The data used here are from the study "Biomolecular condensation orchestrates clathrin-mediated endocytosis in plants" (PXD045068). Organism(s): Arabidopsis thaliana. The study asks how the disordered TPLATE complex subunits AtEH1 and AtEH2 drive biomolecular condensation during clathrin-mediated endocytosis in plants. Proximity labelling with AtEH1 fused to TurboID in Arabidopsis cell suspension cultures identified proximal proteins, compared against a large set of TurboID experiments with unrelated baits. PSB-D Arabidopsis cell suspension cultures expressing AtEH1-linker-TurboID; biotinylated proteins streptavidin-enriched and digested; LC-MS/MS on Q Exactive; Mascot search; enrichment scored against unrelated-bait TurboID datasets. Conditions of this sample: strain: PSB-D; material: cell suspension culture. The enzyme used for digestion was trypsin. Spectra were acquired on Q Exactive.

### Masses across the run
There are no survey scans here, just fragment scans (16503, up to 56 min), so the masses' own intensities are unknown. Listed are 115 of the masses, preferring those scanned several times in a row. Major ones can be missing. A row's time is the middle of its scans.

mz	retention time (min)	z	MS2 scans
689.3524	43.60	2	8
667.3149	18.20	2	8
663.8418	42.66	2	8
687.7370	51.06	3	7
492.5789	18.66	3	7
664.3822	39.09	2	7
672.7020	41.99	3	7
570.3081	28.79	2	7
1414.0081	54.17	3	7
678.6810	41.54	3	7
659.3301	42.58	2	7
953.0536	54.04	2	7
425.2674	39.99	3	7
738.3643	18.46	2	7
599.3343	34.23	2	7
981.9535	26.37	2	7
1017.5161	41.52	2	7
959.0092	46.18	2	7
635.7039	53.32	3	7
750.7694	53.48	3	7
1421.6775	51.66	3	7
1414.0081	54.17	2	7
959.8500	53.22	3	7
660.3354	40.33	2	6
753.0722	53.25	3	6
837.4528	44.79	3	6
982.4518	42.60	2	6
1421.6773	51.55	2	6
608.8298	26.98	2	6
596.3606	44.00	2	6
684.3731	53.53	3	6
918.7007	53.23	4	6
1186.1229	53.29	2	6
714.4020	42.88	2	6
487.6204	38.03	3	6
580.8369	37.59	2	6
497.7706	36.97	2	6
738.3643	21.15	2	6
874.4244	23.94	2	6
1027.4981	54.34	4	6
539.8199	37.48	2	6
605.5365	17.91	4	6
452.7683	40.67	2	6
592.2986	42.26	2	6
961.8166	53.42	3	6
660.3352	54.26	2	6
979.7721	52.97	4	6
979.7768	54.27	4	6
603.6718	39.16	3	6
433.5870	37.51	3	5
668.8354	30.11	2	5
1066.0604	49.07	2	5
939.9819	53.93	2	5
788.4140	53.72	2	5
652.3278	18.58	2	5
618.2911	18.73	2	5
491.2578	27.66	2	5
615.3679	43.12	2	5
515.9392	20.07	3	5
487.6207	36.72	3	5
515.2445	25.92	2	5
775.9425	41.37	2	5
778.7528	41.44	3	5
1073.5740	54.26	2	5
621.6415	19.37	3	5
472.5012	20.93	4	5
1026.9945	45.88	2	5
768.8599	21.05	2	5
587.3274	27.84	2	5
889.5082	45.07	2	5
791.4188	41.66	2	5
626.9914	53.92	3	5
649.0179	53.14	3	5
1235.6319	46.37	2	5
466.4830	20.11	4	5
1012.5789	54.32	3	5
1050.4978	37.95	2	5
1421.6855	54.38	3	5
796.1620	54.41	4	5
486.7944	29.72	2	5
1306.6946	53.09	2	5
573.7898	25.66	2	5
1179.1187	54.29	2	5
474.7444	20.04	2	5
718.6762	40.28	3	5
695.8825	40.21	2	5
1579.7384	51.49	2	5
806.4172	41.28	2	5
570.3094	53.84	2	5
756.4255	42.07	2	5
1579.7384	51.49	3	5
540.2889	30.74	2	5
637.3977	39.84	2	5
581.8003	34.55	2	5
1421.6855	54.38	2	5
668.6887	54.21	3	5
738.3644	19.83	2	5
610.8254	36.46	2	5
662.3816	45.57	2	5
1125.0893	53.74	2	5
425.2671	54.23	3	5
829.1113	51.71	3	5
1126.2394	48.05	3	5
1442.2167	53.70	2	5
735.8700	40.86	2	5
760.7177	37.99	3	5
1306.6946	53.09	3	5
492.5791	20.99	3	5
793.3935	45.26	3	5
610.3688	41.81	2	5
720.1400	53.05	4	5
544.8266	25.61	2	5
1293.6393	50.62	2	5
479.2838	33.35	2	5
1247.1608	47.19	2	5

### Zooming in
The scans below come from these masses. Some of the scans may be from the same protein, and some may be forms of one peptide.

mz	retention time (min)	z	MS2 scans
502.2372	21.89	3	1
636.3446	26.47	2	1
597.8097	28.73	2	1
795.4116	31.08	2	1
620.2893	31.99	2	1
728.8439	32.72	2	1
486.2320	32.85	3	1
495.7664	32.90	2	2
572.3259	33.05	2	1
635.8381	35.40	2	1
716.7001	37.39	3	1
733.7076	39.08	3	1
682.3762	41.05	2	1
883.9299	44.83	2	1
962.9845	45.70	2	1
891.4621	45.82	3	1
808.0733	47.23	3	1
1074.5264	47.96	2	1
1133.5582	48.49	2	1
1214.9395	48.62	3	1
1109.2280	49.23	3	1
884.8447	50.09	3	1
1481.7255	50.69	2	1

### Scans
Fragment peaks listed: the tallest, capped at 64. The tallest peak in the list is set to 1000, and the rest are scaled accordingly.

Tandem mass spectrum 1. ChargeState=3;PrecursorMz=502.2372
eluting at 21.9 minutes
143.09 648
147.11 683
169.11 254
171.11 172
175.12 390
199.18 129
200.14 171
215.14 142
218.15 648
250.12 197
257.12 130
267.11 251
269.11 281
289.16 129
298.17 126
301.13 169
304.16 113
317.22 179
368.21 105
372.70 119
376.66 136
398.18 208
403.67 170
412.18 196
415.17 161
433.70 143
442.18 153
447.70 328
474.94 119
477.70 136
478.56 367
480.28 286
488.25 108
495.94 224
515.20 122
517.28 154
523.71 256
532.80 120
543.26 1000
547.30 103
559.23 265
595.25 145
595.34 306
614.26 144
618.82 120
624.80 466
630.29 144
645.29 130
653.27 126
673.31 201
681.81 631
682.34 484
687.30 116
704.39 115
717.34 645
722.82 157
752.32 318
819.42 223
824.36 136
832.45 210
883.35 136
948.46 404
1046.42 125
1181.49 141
Peak annotations: 543.26 y9^2+ | 147.11 y1 | 218.15 y2 | 717.34 y12^2+ | 681.81 y11^2+ | 624.80 y10^2+ | 948.46 y8 | 478.56 y12^3+ | 447.70 b8^2+ | 480.28 y4 | 819.42 y7 | 673.31 y11-NH3^2+ | 412.18 b7^2+ | 317.22 y3 | 200.14 y2-H2O | 415.17 int. NYH | 257.12 b3
What it could be: {"AANYHEHAMYVAK": 0.99}

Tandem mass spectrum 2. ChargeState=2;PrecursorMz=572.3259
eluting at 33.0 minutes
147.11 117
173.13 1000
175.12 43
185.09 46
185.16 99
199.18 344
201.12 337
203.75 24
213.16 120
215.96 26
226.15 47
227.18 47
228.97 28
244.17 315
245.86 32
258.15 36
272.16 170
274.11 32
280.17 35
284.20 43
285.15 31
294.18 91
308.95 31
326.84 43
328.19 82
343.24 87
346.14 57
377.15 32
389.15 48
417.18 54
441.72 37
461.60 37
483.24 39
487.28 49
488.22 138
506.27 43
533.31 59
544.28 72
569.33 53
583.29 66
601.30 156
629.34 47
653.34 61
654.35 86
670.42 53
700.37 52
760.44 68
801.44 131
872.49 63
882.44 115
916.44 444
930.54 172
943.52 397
Peak annotations: 173.13 a2 | 943.52 y9 | 201.12 b2 | 244.17 y2 | 272.16 b3 | 213.16 int. VL | 147.11 y1 | 185.16 int. VL-CO | 343.24 y3 | 328.19 int. DVL | 872.49 y8 | 346.14 int. MDV | 417.18 int. AMDV | 670.42 y6 | 389.15 int. AAMD | 226.15 y2-H2O
What it could be: {"TVAAMDVLVPK": 0.99}

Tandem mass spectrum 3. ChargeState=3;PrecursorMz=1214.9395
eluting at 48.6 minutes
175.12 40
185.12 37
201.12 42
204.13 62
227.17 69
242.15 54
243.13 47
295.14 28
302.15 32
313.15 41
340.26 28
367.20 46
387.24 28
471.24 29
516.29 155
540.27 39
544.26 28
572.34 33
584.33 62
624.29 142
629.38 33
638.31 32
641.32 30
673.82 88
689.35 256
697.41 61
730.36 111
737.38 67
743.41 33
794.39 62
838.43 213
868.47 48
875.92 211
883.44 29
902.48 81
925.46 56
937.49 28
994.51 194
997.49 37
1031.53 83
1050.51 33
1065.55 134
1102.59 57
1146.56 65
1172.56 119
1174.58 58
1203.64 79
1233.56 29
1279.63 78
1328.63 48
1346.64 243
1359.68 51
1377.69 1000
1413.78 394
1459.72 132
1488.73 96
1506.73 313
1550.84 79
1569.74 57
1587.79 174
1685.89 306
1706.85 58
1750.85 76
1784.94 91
Peak annotations: 1377.69 y13 | 1506.73 y14 | 689.35 y13^2+ | 1346.64 b12 | 838.43 y7 | 994.51 y9 | 1587.79 b14 | 624.29 y5 | 1065.55 y10 | 1459.72 b13 | 1488.73 y14-H2O | 1031.53 b9 | 1750.85 b15 | 227.17 b2 | 737.38 y6 | 1146.56 b10 | 204.13 y2 | 584.33 b5 | 697.41 b6 | 1706.85 y16 | 242.15 int. LQ | 1359.68 y13-H2O | 1328.63 b12-H2O | 868.47 b8 | 367.20 y3 | 201.12 int. SL | 313.15 int. PSQ | 540.27 int. PSQAGV | 471.24 int. LLED | 340.26 b3 | 937.49 y8 | 295.14 int. PSQ-H2O
What it could be: {"ILLEDLGNYDEALQYVSSLEPSQAGVTIEQYGK": 0.99}

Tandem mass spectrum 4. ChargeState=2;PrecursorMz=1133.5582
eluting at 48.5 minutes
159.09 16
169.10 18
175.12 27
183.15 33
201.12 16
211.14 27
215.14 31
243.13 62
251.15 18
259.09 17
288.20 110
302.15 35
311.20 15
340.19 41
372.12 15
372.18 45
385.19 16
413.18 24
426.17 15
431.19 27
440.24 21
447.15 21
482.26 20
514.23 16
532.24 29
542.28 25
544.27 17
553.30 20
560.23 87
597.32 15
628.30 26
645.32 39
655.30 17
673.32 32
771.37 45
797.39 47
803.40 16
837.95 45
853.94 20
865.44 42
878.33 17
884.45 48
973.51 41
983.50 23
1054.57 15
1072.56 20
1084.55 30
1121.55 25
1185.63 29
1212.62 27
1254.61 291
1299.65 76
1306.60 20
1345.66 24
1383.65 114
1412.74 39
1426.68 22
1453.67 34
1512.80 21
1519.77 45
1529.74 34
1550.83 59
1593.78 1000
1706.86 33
Peak annotations: 1593.78 y12 | 1254.61 y9 | 1383.65 y10 | 288.20 y2 | 560.23 b5 | 243.13 b2 | 797.39 y12^2+ | 372.18 b3 | 865.44 y6 | 340.19 int. PIE | 645.32 a6 | 302.15 int. MGL | 1706.86 y13 | 183.15 int. LP-CO | 673.32 b6 | 215.14 a2 | 532.24 a5 | 211.14 int. LP | 175.12 y1 | 431.19 int. EMGL | 447.15 int. EEMG | 853.94 y13^2+ | 259.09 int. EE | 655.30 b6-H2O | 159.09 immonium W
What it could be: {"IEEMGLPIEPYEWYLDLR": 0.99}

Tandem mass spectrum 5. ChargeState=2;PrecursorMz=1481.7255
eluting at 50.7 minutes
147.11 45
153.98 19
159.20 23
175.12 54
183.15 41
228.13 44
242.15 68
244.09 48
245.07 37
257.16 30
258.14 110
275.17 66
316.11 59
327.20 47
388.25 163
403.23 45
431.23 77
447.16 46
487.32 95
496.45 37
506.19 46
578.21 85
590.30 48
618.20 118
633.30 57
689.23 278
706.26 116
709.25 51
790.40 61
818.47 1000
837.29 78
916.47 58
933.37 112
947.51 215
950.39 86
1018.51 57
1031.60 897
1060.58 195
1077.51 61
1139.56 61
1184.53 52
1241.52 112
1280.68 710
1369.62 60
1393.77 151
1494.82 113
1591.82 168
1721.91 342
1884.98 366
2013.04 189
Peak annotations: 818.47 y7 | 1280.68 y11 | 1884.98 y16 | 1721.91 y15 | 689.23 b6-NH3 | 947.51 y8 | 1060.58 y9 | 2013.04 y17 | 1591.82 y14-NH3 | 388.25 y3 | 1393.77 y12 | 618.20 b5-NH3 | 706.26 b6 | 1494.82 y13 | 933.37 b8-NH3 | 1241.52 b10 | 258.14 y2-NH3 | 487.32 y4 | 950.39 b8 | 837.29 b7 | 242.15 int. LQ | 275.17 y2 | 316.11 int. DEA | 244.09 b2 | 506.19 b4 | 147.11 y1 | 228.13 int. IN | 245.07 int. DE | 257.16 y2-H2O
What it could be: {"QDFDEAMLQYINTIGYLEPSFVIQK": 0.99}

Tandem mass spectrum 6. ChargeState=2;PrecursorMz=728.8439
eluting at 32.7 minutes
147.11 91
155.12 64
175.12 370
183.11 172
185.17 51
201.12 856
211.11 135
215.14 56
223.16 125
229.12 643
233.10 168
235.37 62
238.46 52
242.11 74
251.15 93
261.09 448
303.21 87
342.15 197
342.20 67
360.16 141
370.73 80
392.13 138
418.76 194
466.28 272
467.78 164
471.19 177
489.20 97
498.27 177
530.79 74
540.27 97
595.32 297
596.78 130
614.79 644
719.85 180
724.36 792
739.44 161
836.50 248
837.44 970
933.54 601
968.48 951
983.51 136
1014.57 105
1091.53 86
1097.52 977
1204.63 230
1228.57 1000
Peak annotations: 1228.57 y9 | 1097.52 y8 | 837.44 y6 | 968.48 y7 | 201.12 a2 | 724.36 y5 | 614.79 y9^2+ | 229.12 b2 | 261.09 int. ME | 175.12 y1 | 595.32 y4 | 466.28 y3 | 342.15 b3-H2O | 719.85 precursor-H2O^2+ | 471.19 b4-H2O | 233.10 int. ME-CO | 360.16 b3 | 392.13 int. MEM | 211.11 b2-H2O | 489.20 b4 | 540.27 y8-H2O^2+ | 303.21 y2
What it could be: {"EVMEMLEEYKR": 0.99}

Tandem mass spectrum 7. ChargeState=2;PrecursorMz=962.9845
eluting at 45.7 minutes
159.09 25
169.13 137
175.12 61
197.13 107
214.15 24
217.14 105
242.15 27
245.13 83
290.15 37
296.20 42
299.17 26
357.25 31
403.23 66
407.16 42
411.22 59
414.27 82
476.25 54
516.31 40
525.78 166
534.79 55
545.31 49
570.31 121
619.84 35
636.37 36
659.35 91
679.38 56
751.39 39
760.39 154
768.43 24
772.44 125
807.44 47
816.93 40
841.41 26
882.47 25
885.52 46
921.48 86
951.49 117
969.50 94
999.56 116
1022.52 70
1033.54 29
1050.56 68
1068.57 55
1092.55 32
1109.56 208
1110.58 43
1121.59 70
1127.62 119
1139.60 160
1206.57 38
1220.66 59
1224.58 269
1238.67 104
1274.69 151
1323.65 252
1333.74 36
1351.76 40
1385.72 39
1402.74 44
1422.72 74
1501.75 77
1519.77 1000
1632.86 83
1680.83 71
Peak annotations: 1274.69 y11 | 772.44 y7 | 1127.62 y10 | 999.56 y9 | 217.14 a2 | 659.35 y6 | 245.13 b2 | 414.27 y4 | 1680.83 y14 | 545.31 y5 | 885.52 y8 | 1402.74 y12 | 407.16 int. YDQ | 1385.72 y12-NH3 | 357.25 y3
What it could be: {"IMYDQFQNILNMGPLK": 0.99}

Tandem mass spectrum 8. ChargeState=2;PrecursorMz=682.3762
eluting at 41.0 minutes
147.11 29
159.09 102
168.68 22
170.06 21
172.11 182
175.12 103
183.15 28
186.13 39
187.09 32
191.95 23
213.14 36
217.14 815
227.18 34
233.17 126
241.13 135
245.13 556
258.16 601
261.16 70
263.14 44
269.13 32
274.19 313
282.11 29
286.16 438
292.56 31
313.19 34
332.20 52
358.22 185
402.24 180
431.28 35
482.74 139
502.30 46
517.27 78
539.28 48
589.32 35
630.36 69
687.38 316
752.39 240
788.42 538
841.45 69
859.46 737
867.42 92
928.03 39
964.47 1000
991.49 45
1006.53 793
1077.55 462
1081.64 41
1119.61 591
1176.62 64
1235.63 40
Peak annotations: 217.14 a2 | 1006.53 y9 | 859.46 y8 | 1119.61 y10 | 245.13 b2 | 788.42 y7 | 687.38 y6 | 358.22 b3 | 402.24 y3 | 233.17 int. LF-CO | 175.12 y1 | 517.27 y4 | 261.16 int. LF | 841.45 y8-H2O | 630.36 y5 | 332.20 int. LFA | 227.18 int. IL
What it could be: {"MILFATGLDNIR": 0.99}

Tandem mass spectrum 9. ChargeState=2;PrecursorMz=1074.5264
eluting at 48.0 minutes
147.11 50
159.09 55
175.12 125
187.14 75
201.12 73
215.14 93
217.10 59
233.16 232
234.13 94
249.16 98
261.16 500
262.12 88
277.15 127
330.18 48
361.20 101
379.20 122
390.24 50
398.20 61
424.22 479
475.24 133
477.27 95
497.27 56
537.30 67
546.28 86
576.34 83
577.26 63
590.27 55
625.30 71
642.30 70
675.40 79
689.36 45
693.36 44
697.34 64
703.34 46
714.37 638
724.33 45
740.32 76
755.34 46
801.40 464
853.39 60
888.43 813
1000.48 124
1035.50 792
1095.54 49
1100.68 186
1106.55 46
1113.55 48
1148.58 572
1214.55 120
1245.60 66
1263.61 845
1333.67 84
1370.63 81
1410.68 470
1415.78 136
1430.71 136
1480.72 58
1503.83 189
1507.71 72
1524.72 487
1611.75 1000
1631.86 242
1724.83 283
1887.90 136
Peak annotations: 1611.75 y14 | 1263.61 y11 | 888.43 y8 | 1035.50 y9 | 714.37 y6 | 1148.58 y10 | 261.16 b2 | 1524.72 y13 | 424.22 b3 | 1410.68 y12 | 801.40 y7 | 1724.83 y15 | 233.16 a2 | 1887.90 y16 | 475.24 y3 | 277.15 int. LY | 175.12 y1 | 1000.48 b8 | 361.20 y2 | 249.16 int. LY-CO | 262.12 int. NF | 546.28 y4 | 201.12 int. LS | 537.30 b4 | 1245.60 y11-H2O | 697.34 y6-NH3 | 159.09 immonium W | 1095.54 b9-H2O | 1113.55 b9
What it could be: {"FLYLSNFDLFSSPAANWR": 0.99}
Apparently also in the isolation window: TINSVESWEGGVLVVVSGSVK (2+), giving 147.11 y1 | 215.14 b2 | 390.24 y4 | 477.27 y5 | 576.34 y6 | 675.40 y7 | 1415.78 y14 | 1631.86 y16

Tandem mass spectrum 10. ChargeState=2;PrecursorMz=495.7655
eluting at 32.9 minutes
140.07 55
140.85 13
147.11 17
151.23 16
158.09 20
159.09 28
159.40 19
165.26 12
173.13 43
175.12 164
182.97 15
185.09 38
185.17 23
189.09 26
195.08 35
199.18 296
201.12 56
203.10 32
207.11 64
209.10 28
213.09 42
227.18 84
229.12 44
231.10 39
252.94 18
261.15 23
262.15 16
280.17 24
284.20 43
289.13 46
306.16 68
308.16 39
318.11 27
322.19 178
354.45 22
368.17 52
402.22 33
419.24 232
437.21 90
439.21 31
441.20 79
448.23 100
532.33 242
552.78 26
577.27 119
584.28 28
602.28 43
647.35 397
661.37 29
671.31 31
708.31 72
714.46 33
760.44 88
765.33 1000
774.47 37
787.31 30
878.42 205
Peak annotations: 647.35 y5 | 532.33 y4 | 419.24 y3 | 175.12 y1 | 760.44 y6 | 441.20 b4-H2O | 306.16 y2 | 289.13 y2-NH3 | 213.09 b2-H2O | 231.10 b2 | 402.22 y3-NH3 | 203.10 a2 | 158.09 y1-NH3
What it could be: {"ETIDILMR": 0.99}

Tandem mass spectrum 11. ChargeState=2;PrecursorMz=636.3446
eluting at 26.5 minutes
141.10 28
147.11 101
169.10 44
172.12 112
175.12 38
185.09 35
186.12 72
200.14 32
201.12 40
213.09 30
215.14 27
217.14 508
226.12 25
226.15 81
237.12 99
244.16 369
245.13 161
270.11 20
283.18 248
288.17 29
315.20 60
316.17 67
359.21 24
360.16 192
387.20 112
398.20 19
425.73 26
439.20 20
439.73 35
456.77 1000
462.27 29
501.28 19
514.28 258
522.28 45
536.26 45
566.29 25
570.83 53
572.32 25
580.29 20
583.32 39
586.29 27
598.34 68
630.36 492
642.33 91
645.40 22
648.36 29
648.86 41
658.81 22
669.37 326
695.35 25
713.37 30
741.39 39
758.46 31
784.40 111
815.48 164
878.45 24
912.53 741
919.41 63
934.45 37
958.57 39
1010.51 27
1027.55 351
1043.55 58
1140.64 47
Peak annotations: 456.77 y9^2+ | 912.53 y9 | 217.14 a2 | 630.36 y6 | 244.16 y2 | 1027.55 y10 | 514.28 y10^2+ | 283.18 int. PGK | 360.16 b3 | 815.48 y8 | 245.13 b2 | 387.20 int. PAFA | 147.11 y1 | 642.33 b6 | 226.15 y2-H2O | 186.12 int. GK | 598.34 int. PGKPAF | 316.17 int. PAF | 315.20 y3 | 570.83 y11^2+ | 1140.64 y11 | 169.10 int. PA | 185.09 int. DP-CO | 758.46 y7 | 213.09 int. DP | 462.27 y4 | 141.10 int. PA-CO | 1010.51 b10-H2O | 439.20 b4-H2O | 270.11 int. DPG
What it could be: {"MLDPGKPAFAPK": 0.99}

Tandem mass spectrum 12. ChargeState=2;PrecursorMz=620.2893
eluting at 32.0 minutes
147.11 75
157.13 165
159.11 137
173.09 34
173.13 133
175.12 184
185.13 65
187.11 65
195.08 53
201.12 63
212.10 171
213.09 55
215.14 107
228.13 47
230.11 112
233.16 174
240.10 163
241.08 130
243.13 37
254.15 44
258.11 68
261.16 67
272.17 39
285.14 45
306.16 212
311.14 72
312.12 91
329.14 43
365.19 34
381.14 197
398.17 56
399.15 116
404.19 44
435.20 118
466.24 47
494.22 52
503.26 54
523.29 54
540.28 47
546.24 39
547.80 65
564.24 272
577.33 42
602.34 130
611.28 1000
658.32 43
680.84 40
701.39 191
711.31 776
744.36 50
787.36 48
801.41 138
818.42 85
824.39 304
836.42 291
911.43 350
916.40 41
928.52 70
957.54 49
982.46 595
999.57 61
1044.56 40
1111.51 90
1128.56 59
Peak annotations: 611.28 precursor-H2O^2+ | 711.31 y5 | 982.46 y8 | 911.43 y7 | 824.39 y6 | 564.24 y4 | 306.16 y2 | 175.12 y1 | 233.16 int. LF-CO | 240.10 b2-H2O | 173.13 int. SL-CO | 241.08 b2-NH3 | 435.20 y3 | 399.15 b4-NH3 | 230.11 a2 | 312.12 b3-NH3 | 1111.51 y9 | 311.14 b3-H2O | 258.11 b2 | 261.16 int. LF | 201.12 int. SL | 398.17 b4-H2O | 787.36 b7-H2O | 404.19 y6-NH3^2+ | 658.32 b6-H2O | 329.14 b3 | 916.40 b8-H2O | 546.24 y4-H2O
What it could be: {"QEASLFEEMR": 0.99}

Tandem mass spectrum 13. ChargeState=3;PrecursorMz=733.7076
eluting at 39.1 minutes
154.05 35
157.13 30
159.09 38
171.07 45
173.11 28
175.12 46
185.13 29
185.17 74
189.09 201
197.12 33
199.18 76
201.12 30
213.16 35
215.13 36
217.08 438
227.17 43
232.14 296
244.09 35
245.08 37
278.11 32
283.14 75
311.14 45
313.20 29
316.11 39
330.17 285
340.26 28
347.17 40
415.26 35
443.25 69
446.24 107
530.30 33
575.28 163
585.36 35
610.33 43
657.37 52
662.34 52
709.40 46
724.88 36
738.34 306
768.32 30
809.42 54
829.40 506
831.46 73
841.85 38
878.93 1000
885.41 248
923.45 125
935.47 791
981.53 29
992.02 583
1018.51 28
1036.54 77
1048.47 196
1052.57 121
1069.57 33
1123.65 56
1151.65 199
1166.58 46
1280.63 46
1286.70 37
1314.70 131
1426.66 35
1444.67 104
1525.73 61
Peak annotations: 878.93 y15^2+ | 935.47 y16^2+ | 992.02 y17^2+ | 829.40 y14^2+ | 217.08 b2 | 738.34 y6 | 232.14 y2 | 330.17 b3 | 885.41 y7 | 189.09 a2 | 1151.65 b11 | 1048.47 y8 | 575.28 y5 | 1314.70 b12 | 1052.57 b10 | 446.24 y4 | 1444.67 y12 | 199.18 int. LI-CO | 283.14 int. YF-CO | 185.17 int. IV-CO | 443.25 b4 | 1123.65 a11 | 175.12 y1 | 311.14 int. YF | 227.17 int. LI | 347.17 y3 | 1426.66 y12-H2O | 213.16 int. IV | 415.26 a4 | 313.20 int. VGR | 981.53 b9
What it could be: {"SELIVGRPEAVYFYEVDGR": 0.99}

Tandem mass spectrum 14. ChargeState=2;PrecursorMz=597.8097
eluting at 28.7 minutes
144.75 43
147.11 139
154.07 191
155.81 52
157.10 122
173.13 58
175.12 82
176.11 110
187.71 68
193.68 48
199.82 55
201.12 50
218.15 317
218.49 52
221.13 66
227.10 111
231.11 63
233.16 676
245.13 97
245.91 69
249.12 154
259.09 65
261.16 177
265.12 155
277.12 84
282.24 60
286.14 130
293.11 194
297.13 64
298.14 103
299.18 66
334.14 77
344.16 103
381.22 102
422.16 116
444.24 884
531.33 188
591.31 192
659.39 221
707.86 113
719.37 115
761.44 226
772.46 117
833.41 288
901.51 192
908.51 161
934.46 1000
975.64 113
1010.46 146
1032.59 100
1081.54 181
Peak annotations: 934.46 y8 | 444.24 y4 | 233.16 a2 | 218.15 y2 | 833.41 y7 | 591.31 y5 | 1081.54 y9 | 261.16 b2 | 249.12 int. FT | 147.11 y1 | 719.37 y6 | 227.10 int. PE | 344.16 int. TNQ | 298.14 int. PEA | 245.13 int. FP | 221.13 int. FT-CO | 231.11 int. FT-H2O | 201.12 y2-NH3
What it could be: {"IFTNQFPEAK": 0.99}

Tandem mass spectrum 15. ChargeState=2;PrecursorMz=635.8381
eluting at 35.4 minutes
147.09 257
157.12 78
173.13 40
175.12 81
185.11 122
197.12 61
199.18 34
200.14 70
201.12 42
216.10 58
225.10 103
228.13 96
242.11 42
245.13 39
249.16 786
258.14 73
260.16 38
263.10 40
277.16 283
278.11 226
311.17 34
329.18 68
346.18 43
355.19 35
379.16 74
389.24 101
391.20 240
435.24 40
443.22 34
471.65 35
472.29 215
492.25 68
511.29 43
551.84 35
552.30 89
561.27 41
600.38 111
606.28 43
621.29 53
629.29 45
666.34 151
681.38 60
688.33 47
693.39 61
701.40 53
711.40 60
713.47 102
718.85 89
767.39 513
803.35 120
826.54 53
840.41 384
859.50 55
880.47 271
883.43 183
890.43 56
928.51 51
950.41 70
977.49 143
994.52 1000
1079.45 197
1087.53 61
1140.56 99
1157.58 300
Peak annotations: 994.52 y8 | 249.16 a2 | 767.39 y6 | 1157.58 y9 | 277.16 b2 | 880.47 y7 | 391.20 b3 | 278.11 int. YN | 666.34 y5 | 977.49 y8-NH3 | 389.24 y3 | 1140.56 y9-NH3 | 228.13 int. NL | 552.30 y4 | 379.16 int. TNY | 258.14 y2-H2O | 200.14 int. NL-CO | 492.25 int. YNLT | 329.18 int. NLT | 216.10 int. TN | 311.17 int. NLT-H2O | 443.22 int. NLTN
What it could be: {"IYNLTNYLEK": 0.99}

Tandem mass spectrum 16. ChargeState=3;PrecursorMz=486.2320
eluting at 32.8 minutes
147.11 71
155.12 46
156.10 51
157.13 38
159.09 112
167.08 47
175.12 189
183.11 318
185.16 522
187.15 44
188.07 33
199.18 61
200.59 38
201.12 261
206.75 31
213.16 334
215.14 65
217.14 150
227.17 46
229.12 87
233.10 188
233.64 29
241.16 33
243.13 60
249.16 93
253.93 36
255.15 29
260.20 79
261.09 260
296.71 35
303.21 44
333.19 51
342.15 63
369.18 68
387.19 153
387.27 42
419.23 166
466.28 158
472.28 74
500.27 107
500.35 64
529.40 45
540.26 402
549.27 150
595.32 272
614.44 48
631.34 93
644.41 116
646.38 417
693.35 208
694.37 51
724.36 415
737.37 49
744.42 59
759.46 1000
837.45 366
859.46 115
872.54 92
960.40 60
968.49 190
The same neutral mass as scan 6, in a different charge state and at about the same time. The peaks in common include that scan's b2, y1, y2, y3, y4, y5, y6 and y7.
Peak annotations: 724.36 y5 | 540.26 y8-H2O^2+ | 837.45 y6 | 595.32 y4 | 201.12 a2 | 968.49 y7 | 175.12 y1 | 419.23 y6^2+ | 466.28 y3 | 549.27 y8^2+ | 229.12 b2 | 342.15 b3-H2O | 303.21 y2 | 233.64 y3^2+
What it could be: {"EVMEMLEEYKR": 0.99}

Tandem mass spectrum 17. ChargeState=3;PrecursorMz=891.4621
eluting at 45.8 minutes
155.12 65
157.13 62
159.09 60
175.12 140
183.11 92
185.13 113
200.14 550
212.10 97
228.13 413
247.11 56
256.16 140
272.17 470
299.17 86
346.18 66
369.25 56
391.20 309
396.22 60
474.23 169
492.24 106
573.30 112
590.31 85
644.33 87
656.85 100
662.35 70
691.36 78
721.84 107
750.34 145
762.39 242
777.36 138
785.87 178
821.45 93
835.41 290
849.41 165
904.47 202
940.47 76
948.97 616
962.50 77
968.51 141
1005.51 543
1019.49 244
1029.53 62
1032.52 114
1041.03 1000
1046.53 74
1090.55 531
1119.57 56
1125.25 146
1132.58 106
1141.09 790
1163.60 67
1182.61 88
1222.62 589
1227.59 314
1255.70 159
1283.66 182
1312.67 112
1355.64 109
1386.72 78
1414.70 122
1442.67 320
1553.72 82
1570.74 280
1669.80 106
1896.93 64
Peak annotations: 1041.03 y20^2+ | 1141.09 y22^2+ | 948.97 y18^2+ | 1222.62 y23^2+ | 200.14 a2 | 1005.51 y19^2+ | 228.13 b2 | 1442.67 y14 | 1227.59 y12 | 391.20 b3 | 835.41 y16^2+ | 1570.74 y15 | 1019.49 y10 | 762.39 y7 | 904.47 y9 | 785.87 y15^2+ | 474.23 b4-H2O | 175.12 y1 | 777.36 y15-NH3^2+ | 1032.52 b20-H2O^2+ | 185.13 int. AI | 573.30 b5-H2O | 1355.64 y13 | 721.84 y14^2+ | 1132.58 y22-NH3^2+ | 492.24 b4 | 1669.80 y16 | 644.33 b6-H2O | 299.17 int. AIN | 590.31 y5 | 1553.72 y15-NH3 | 691.36 y6 | 662.35 b6 | 1896.93 y18 | 157.13 int. AI-CO
What it could be: {"NLYTVAINLVQSQHADAAATANVMR selected as M+1": 0.99}

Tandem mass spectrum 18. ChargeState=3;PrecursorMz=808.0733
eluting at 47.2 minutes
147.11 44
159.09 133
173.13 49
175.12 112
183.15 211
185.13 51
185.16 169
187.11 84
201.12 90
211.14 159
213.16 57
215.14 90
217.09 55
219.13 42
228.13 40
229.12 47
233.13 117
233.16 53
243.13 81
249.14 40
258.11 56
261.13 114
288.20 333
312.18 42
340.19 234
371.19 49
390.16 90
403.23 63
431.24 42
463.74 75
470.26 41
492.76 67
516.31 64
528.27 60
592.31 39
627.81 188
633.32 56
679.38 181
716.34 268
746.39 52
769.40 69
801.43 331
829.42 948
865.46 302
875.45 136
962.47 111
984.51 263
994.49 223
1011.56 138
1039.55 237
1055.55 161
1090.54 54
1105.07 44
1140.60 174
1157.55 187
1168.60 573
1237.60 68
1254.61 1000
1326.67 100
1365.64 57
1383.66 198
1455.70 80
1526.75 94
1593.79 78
Against scan 4, the neutral mass is about 156.10 Da heavier. The peaks in common include that scan's y1, y2, y6, y9, y10 and y12. Moved by the same mass: scan 4's b3 to 528.27 (b4 here), b5 to 716.34 (b6 here), b6 to 829.42 (b7 here).
Peak annotations: 1254.61 y9 | 829.42 b7 | 1168.60 b10 | 288.20 y2 | 801.43 a7 | 865.46 y6 | 716.34 b6 | 1039.55 b9 | 340.19 y5^2+ | 994.49 y7 | 183.15 int. LP-CO | 1383.66 y10 | 627.81 y9^2+ | 1157.55 y8 | 679.38 y5 | 1140.60 a10 | 211.14 int. LP | 1011.56 a9 | 159.09 immonium W | 175.12 y1 | 215.14 int. IE-CO | 201.12 int. LD-CO | 390.16 int. EPY | 243.13 int. IE | 1593.79 y12 | 463.74 b8^2+ | 1237.60 y9-NH3 | 516.31 y4 | 403.23 y3 | 528.27 b4 | 1365.64 y10-H2O | 229.12 int. LD
What it could be: {"RIEEMGLPIEPYEWYLDLR": 0.99}

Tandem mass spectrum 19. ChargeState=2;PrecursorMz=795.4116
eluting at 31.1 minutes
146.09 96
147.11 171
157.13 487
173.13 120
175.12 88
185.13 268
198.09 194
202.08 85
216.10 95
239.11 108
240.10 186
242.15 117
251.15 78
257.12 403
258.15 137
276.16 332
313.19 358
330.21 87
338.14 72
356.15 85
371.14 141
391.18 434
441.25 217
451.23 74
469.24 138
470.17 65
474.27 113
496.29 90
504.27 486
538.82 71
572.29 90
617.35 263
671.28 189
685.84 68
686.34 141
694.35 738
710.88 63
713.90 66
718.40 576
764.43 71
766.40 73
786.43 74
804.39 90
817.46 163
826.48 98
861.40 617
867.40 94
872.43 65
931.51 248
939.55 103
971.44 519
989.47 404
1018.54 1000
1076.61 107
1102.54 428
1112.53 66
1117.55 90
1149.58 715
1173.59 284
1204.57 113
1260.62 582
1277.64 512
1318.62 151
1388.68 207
Peak annotations: 1018.54 y9 | 694.35 y12-H2O^2+ | 1149.58 y10 | 1260.62 y11-NH3 | 718.40 y6 | 1277.64 y11 | 157.13 a2 | 504.27 y4 | 391.18 y3 | 257.12 int. QQ | 313.19 b3 | 276.16 y2 | 185.13 b2 | 617.35 y5 | 931.51 y8 | 441.25 b4 | 1388.68 y12-NH3 | 147.11 y1 | 817.46 y7 | 258.15 y2-H2O | 242.15 int. IQ | 572.29 b5 | 202.08 int. SN | 872.43 b8
What it could be: {"AIQQMSNVTIIDEK": 0.99}
Apparently also in the isolation window: GSALSALQGTNDEIGR (2+), giving 175.12 y1 | 216.10 b3 | 474.27 y4 | 861.40 y8 | 989.47 y9 | 1173.59 y11

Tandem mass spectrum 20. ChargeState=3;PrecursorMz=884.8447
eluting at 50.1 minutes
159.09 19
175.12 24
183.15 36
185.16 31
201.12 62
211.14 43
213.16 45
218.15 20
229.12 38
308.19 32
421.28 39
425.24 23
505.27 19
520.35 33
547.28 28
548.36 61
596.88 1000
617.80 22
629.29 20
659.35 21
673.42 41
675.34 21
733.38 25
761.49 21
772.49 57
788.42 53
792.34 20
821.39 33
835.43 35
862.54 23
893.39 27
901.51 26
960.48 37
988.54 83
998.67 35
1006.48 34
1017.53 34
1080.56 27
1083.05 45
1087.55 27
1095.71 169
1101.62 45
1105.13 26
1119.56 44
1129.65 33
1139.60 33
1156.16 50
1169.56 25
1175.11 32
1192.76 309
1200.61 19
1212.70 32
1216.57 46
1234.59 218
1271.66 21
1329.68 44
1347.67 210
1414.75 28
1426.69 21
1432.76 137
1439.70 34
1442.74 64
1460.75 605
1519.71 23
Peak annotations: 596.88 y11^2+ | 1460.75 b12 | 1192.76 y11 | 1234.59 b10 | 1347.67 b11 | 1095.71 y10 | 1432.76 a12 | 1442.74 b12-H2O | 201.12 a2 | 548.36 y10^2+ | 772.49 y7 | 1156.16 y20^2+ | 1216.57 b10-H2O | 213.16 int. VL | 1119.56 b9 | 211.14 int. LP | 673.42 y6 | 421.28 int. ILPP | 229.12 b2 | 183.15 int. LP-CO | 520.35 int. PPIIV | 1212.70 y21^2+ | 308.19 int. LPP | 185.16 int. VL-CO | 425.24 b4-H2O | 617.80 b10^2+ | 218.15 y2
What it could be: {"EVLTYIERDDILPPIIVLQTLAK": 0.99}

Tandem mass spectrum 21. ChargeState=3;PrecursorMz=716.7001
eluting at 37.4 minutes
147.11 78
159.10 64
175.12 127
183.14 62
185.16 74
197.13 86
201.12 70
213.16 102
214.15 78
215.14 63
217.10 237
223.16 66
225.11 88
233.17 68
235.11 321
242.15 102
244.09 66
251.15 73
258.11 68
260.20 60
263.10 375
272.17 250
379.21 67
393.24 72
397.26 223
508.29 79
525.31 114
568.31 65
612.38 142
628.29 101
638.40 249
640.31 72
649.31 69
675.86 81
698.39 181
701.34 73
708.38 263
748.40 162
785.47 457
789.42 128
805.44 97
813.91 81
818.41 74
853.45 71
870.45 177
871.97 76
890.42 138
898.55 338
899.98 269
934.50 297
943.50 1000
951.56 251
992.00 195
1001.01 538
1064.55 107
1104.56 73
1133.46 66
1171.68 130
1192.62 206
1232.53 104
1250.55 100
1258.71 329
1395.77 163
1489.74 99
Peak annotations: 943.50 y17^2+ | 1001.01 y18^2+ | 785.47 y6 | 263.10 b2 | 898.55 y7 | 1258.71 y11 | 235.11 a2 | 934.50 y17-H2O^2+ | 899.98 y16^2+ | 638.40 y5 | 397.26 y3 | 992.00 y18-H2O^2+ | 698.39 y12^2+ | 1395.77 y12 | 1171.68 y10 | 789.42 y14-NH3^2+ | 525.31 y4 | 1232.53 b12-H2O | 213.16 int. VL | 242.15 int. LQ | 1250.55 b12 | 508.29 y4-NH3 | 214.15 int. LQ-CO | 147.11 y1 | 185.16 int. VL-CO | 251.15 int. HL | 393.24 y6^2+ | 379.21 int. LQH | 223.16 int. HL-CO | 1133.46 b11-H2O | 260.20 y2
What it could be: {"FDSGFQAHSSSVLFLQHLK": 0.99}

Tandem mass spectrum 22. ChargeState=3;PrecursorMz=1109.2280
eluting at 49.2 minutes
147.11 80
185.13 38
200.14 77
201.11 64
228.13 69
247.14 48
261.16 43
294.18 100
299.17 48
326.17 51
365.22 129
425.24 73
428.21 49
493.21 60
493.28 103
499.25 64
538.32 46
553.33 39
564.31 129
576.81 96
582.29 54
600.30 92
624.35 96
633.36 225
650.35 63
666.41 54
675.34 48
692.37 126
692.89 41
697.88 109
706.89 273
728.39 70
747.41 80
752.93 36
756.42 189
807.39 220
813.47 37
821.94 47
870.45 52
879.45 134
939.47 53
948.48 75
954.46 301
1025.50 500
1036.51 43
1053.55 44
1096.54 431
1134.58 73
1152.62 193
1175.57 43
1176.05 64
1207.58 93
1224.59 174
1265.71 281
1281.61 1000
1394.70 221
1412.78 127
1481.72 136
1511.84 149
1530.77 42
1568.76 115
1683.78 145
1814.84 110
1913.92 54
Peak annotations: 1281.61 y12 | 1025.50 y9 | 1096.54 y10 | 954.46 y8 | 1265.71 b12 | 706.89 b13^2+ | 633.36 b12^2+ | 1394.70 y13 | 807.39 y7 | 1152.62 b11 | 756.42 b14^2+ | 1224.59 y11 | 1511.84 b14 | 1683.78 y16 | 1481.72 y14 | 879.45 b16^2+ | 564.31 y5 | 365.22 y3 | 1412.78 b13 | 692.37 y6 | 1568.76 y15 | 1814.84 y17 | 697.88 b13-H2O^2+ | 493.28 y4 | 294.18 y2 | 624.35 b12-H2O^2+ | 576.81 b11^2+ | 1207.58 y11-NH3 | 600.30 b6 | 147.11 y1 | 747.41 b14-H2O^2+ | 200.14 a2 | 425.24 int. PDLV | 728.39 b7 | 228.13 b2 | 499.25 b5 | 493.21 int. FVMD | 582.29 b6-H2O | 870.45 b16-H2O^2+ | 326.17 int. PDL | 428.21 b4 | 675.34 y6-NH3 | 247.14 y4^2+ | 299.17 b3 | 821.94 b15^2+ | 538.32 int. PDLVI | 1053.55 b10 | 261.16 int. IF
What it could be: {"QVAEATKPDLVIFVMDSSIGQAAFDQAQAFK": 0.90, "VQAEATKPDLVIFVMDSSIGQAAFDQAQAFK": 0.05}
These differ by one swap of neighbours.

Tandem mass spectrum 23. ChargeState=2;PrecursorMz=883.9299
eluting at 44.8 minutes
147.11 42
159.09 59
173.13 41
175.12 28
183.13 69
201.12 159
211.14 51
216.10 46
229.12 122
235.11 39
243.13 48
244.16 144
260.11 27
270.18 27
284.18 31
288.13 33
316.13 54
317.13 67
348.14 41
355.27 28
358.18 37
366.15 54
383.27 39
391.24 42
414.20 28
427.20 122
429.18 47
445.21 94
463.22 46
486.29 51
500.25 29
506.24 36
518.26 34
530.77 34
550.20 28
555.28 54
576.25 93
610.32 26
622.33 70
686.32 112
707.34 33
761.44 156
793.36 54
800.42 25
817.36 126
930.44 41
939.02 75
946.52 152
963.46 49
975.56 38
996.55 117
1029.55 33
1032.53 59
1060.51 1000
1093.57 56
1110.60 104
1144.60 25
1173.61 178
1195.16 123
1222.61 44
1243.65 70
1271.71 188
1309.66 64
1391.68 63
Peak annotations: 1060.51 y10 | 1173.61 y11 | 201.12 a2 | 244.16 y2 | 229.12 b2 | 445.21 b4-H2O | 576.25 b5-H2O | 1391.68 y13 | 555.28 int. PGISAE | 793.36 y7 | 366.15 int. FSM | 211.14 int. LP | 963.46 y9 | 463.22 b4 | 147.11 y1 | 348.14 int. FSM-H2O | 235.11 int. FS | 358.18 b3-H2O | 506.24 y4 | 530.77 y10^2+ | 707.34 b6
What it could be: {"EVFSMLPGISAEMMPK": 0.99}

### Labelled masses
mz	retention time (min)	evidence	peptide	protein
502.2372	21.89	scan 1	AANYHEHAMYVAK	VPS11
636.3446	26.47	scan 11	MLDPGKPAFAPK	SRP-54C (or a close relative)
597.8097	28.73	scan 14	IFTNQFPEAK	VPS11
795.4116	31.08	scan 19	AIQQMSNVTIIDEK	SRP-54C
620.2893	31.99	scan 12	QEASLFEEMR	SRP-54C
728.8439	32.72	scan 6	EVMEMLEEYKR	SRP-54C (or a close relative)
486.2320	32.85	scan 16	EVMEMLEEYKR	SRP-54C (or a close relative)
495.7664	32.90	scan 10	ETIDILMR	VPS11
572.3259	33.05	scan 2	TVAAMDVLVPK	SYNC1 (or a close relative)
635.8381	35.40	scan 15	IYNLTNYLEK	VPS11
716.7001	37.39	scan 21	FDSGFQAHSSSVLFLQHLK	VPS11
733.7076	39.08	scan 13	SELIVGRPEAVYFYEVDGR	VPS11
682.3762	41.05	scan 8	MILFATGLDNIR	SYNC1
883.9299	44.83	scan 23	EVFSMLPGISAEMMPK	SRP-54C
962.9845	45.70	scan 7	IMYDQFQNILNMGPLK	SRP-54C
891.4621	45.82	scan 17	NLYTVAINLVQSQHADAAATANVMR selected as M+1	VPS11
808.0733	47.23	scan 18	RIEEMGLPIEPYEWYLDLR	SYNC1
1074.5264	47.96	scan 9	FLYLSNFDLFSSPAANWR	At1g06650
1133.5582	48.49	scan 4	IEEMGLPIEPYEWYLDLR	SYNC1
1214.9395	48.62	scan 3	ILLEDLGNYDEALQYVSSLEPSQAGVTIEQYGK	VPS11
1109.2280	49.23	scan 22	QVAEATKPDLVIFVMDSSIGQAAFDQAQAFK	SRP-54C
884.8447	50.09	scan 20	EVLTYIERDDILPPIIVLQTLAK	VPS11
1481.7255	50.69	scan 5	QDFDEAMLQYINTIGYLEPSFVIQK	VPS11

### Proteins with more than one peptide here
- Scans 1, 3, 5, 10, 13, 14, 15, 17, 20 and 21: 10 peptides of Vacuolar protein-sorting-associated protein 11 homolog (VPS11, Q9SJ40). These scans cover residues 54-72, 121-130, 233-251, 342-366, 376-400, 407-416, 470-482, 493-525, 534-541 and 760-782 of its 932 residues.
- Scans 2, 4, 8 and 18: 4 peptides of Asparagine--tRNA ligase, cytoplasmic 1 (SYNC1, Q9SW96). These scans cover residues 482-492, 512-530 and 547-558 of its 572 residues. 1 of the peptides could also come from a close relative.
- Scans 6, 7, 11, 12, 16, 19, 22 and 23: 7 peptides of Signal recognition particle subunit SRP54 3 (SRP-54C, P49967). These scans cover residues 13-26, 86-97, 197-237, 332-363 and 414-424 of its 495 residues. 2 of the peptides could also come from a close relative.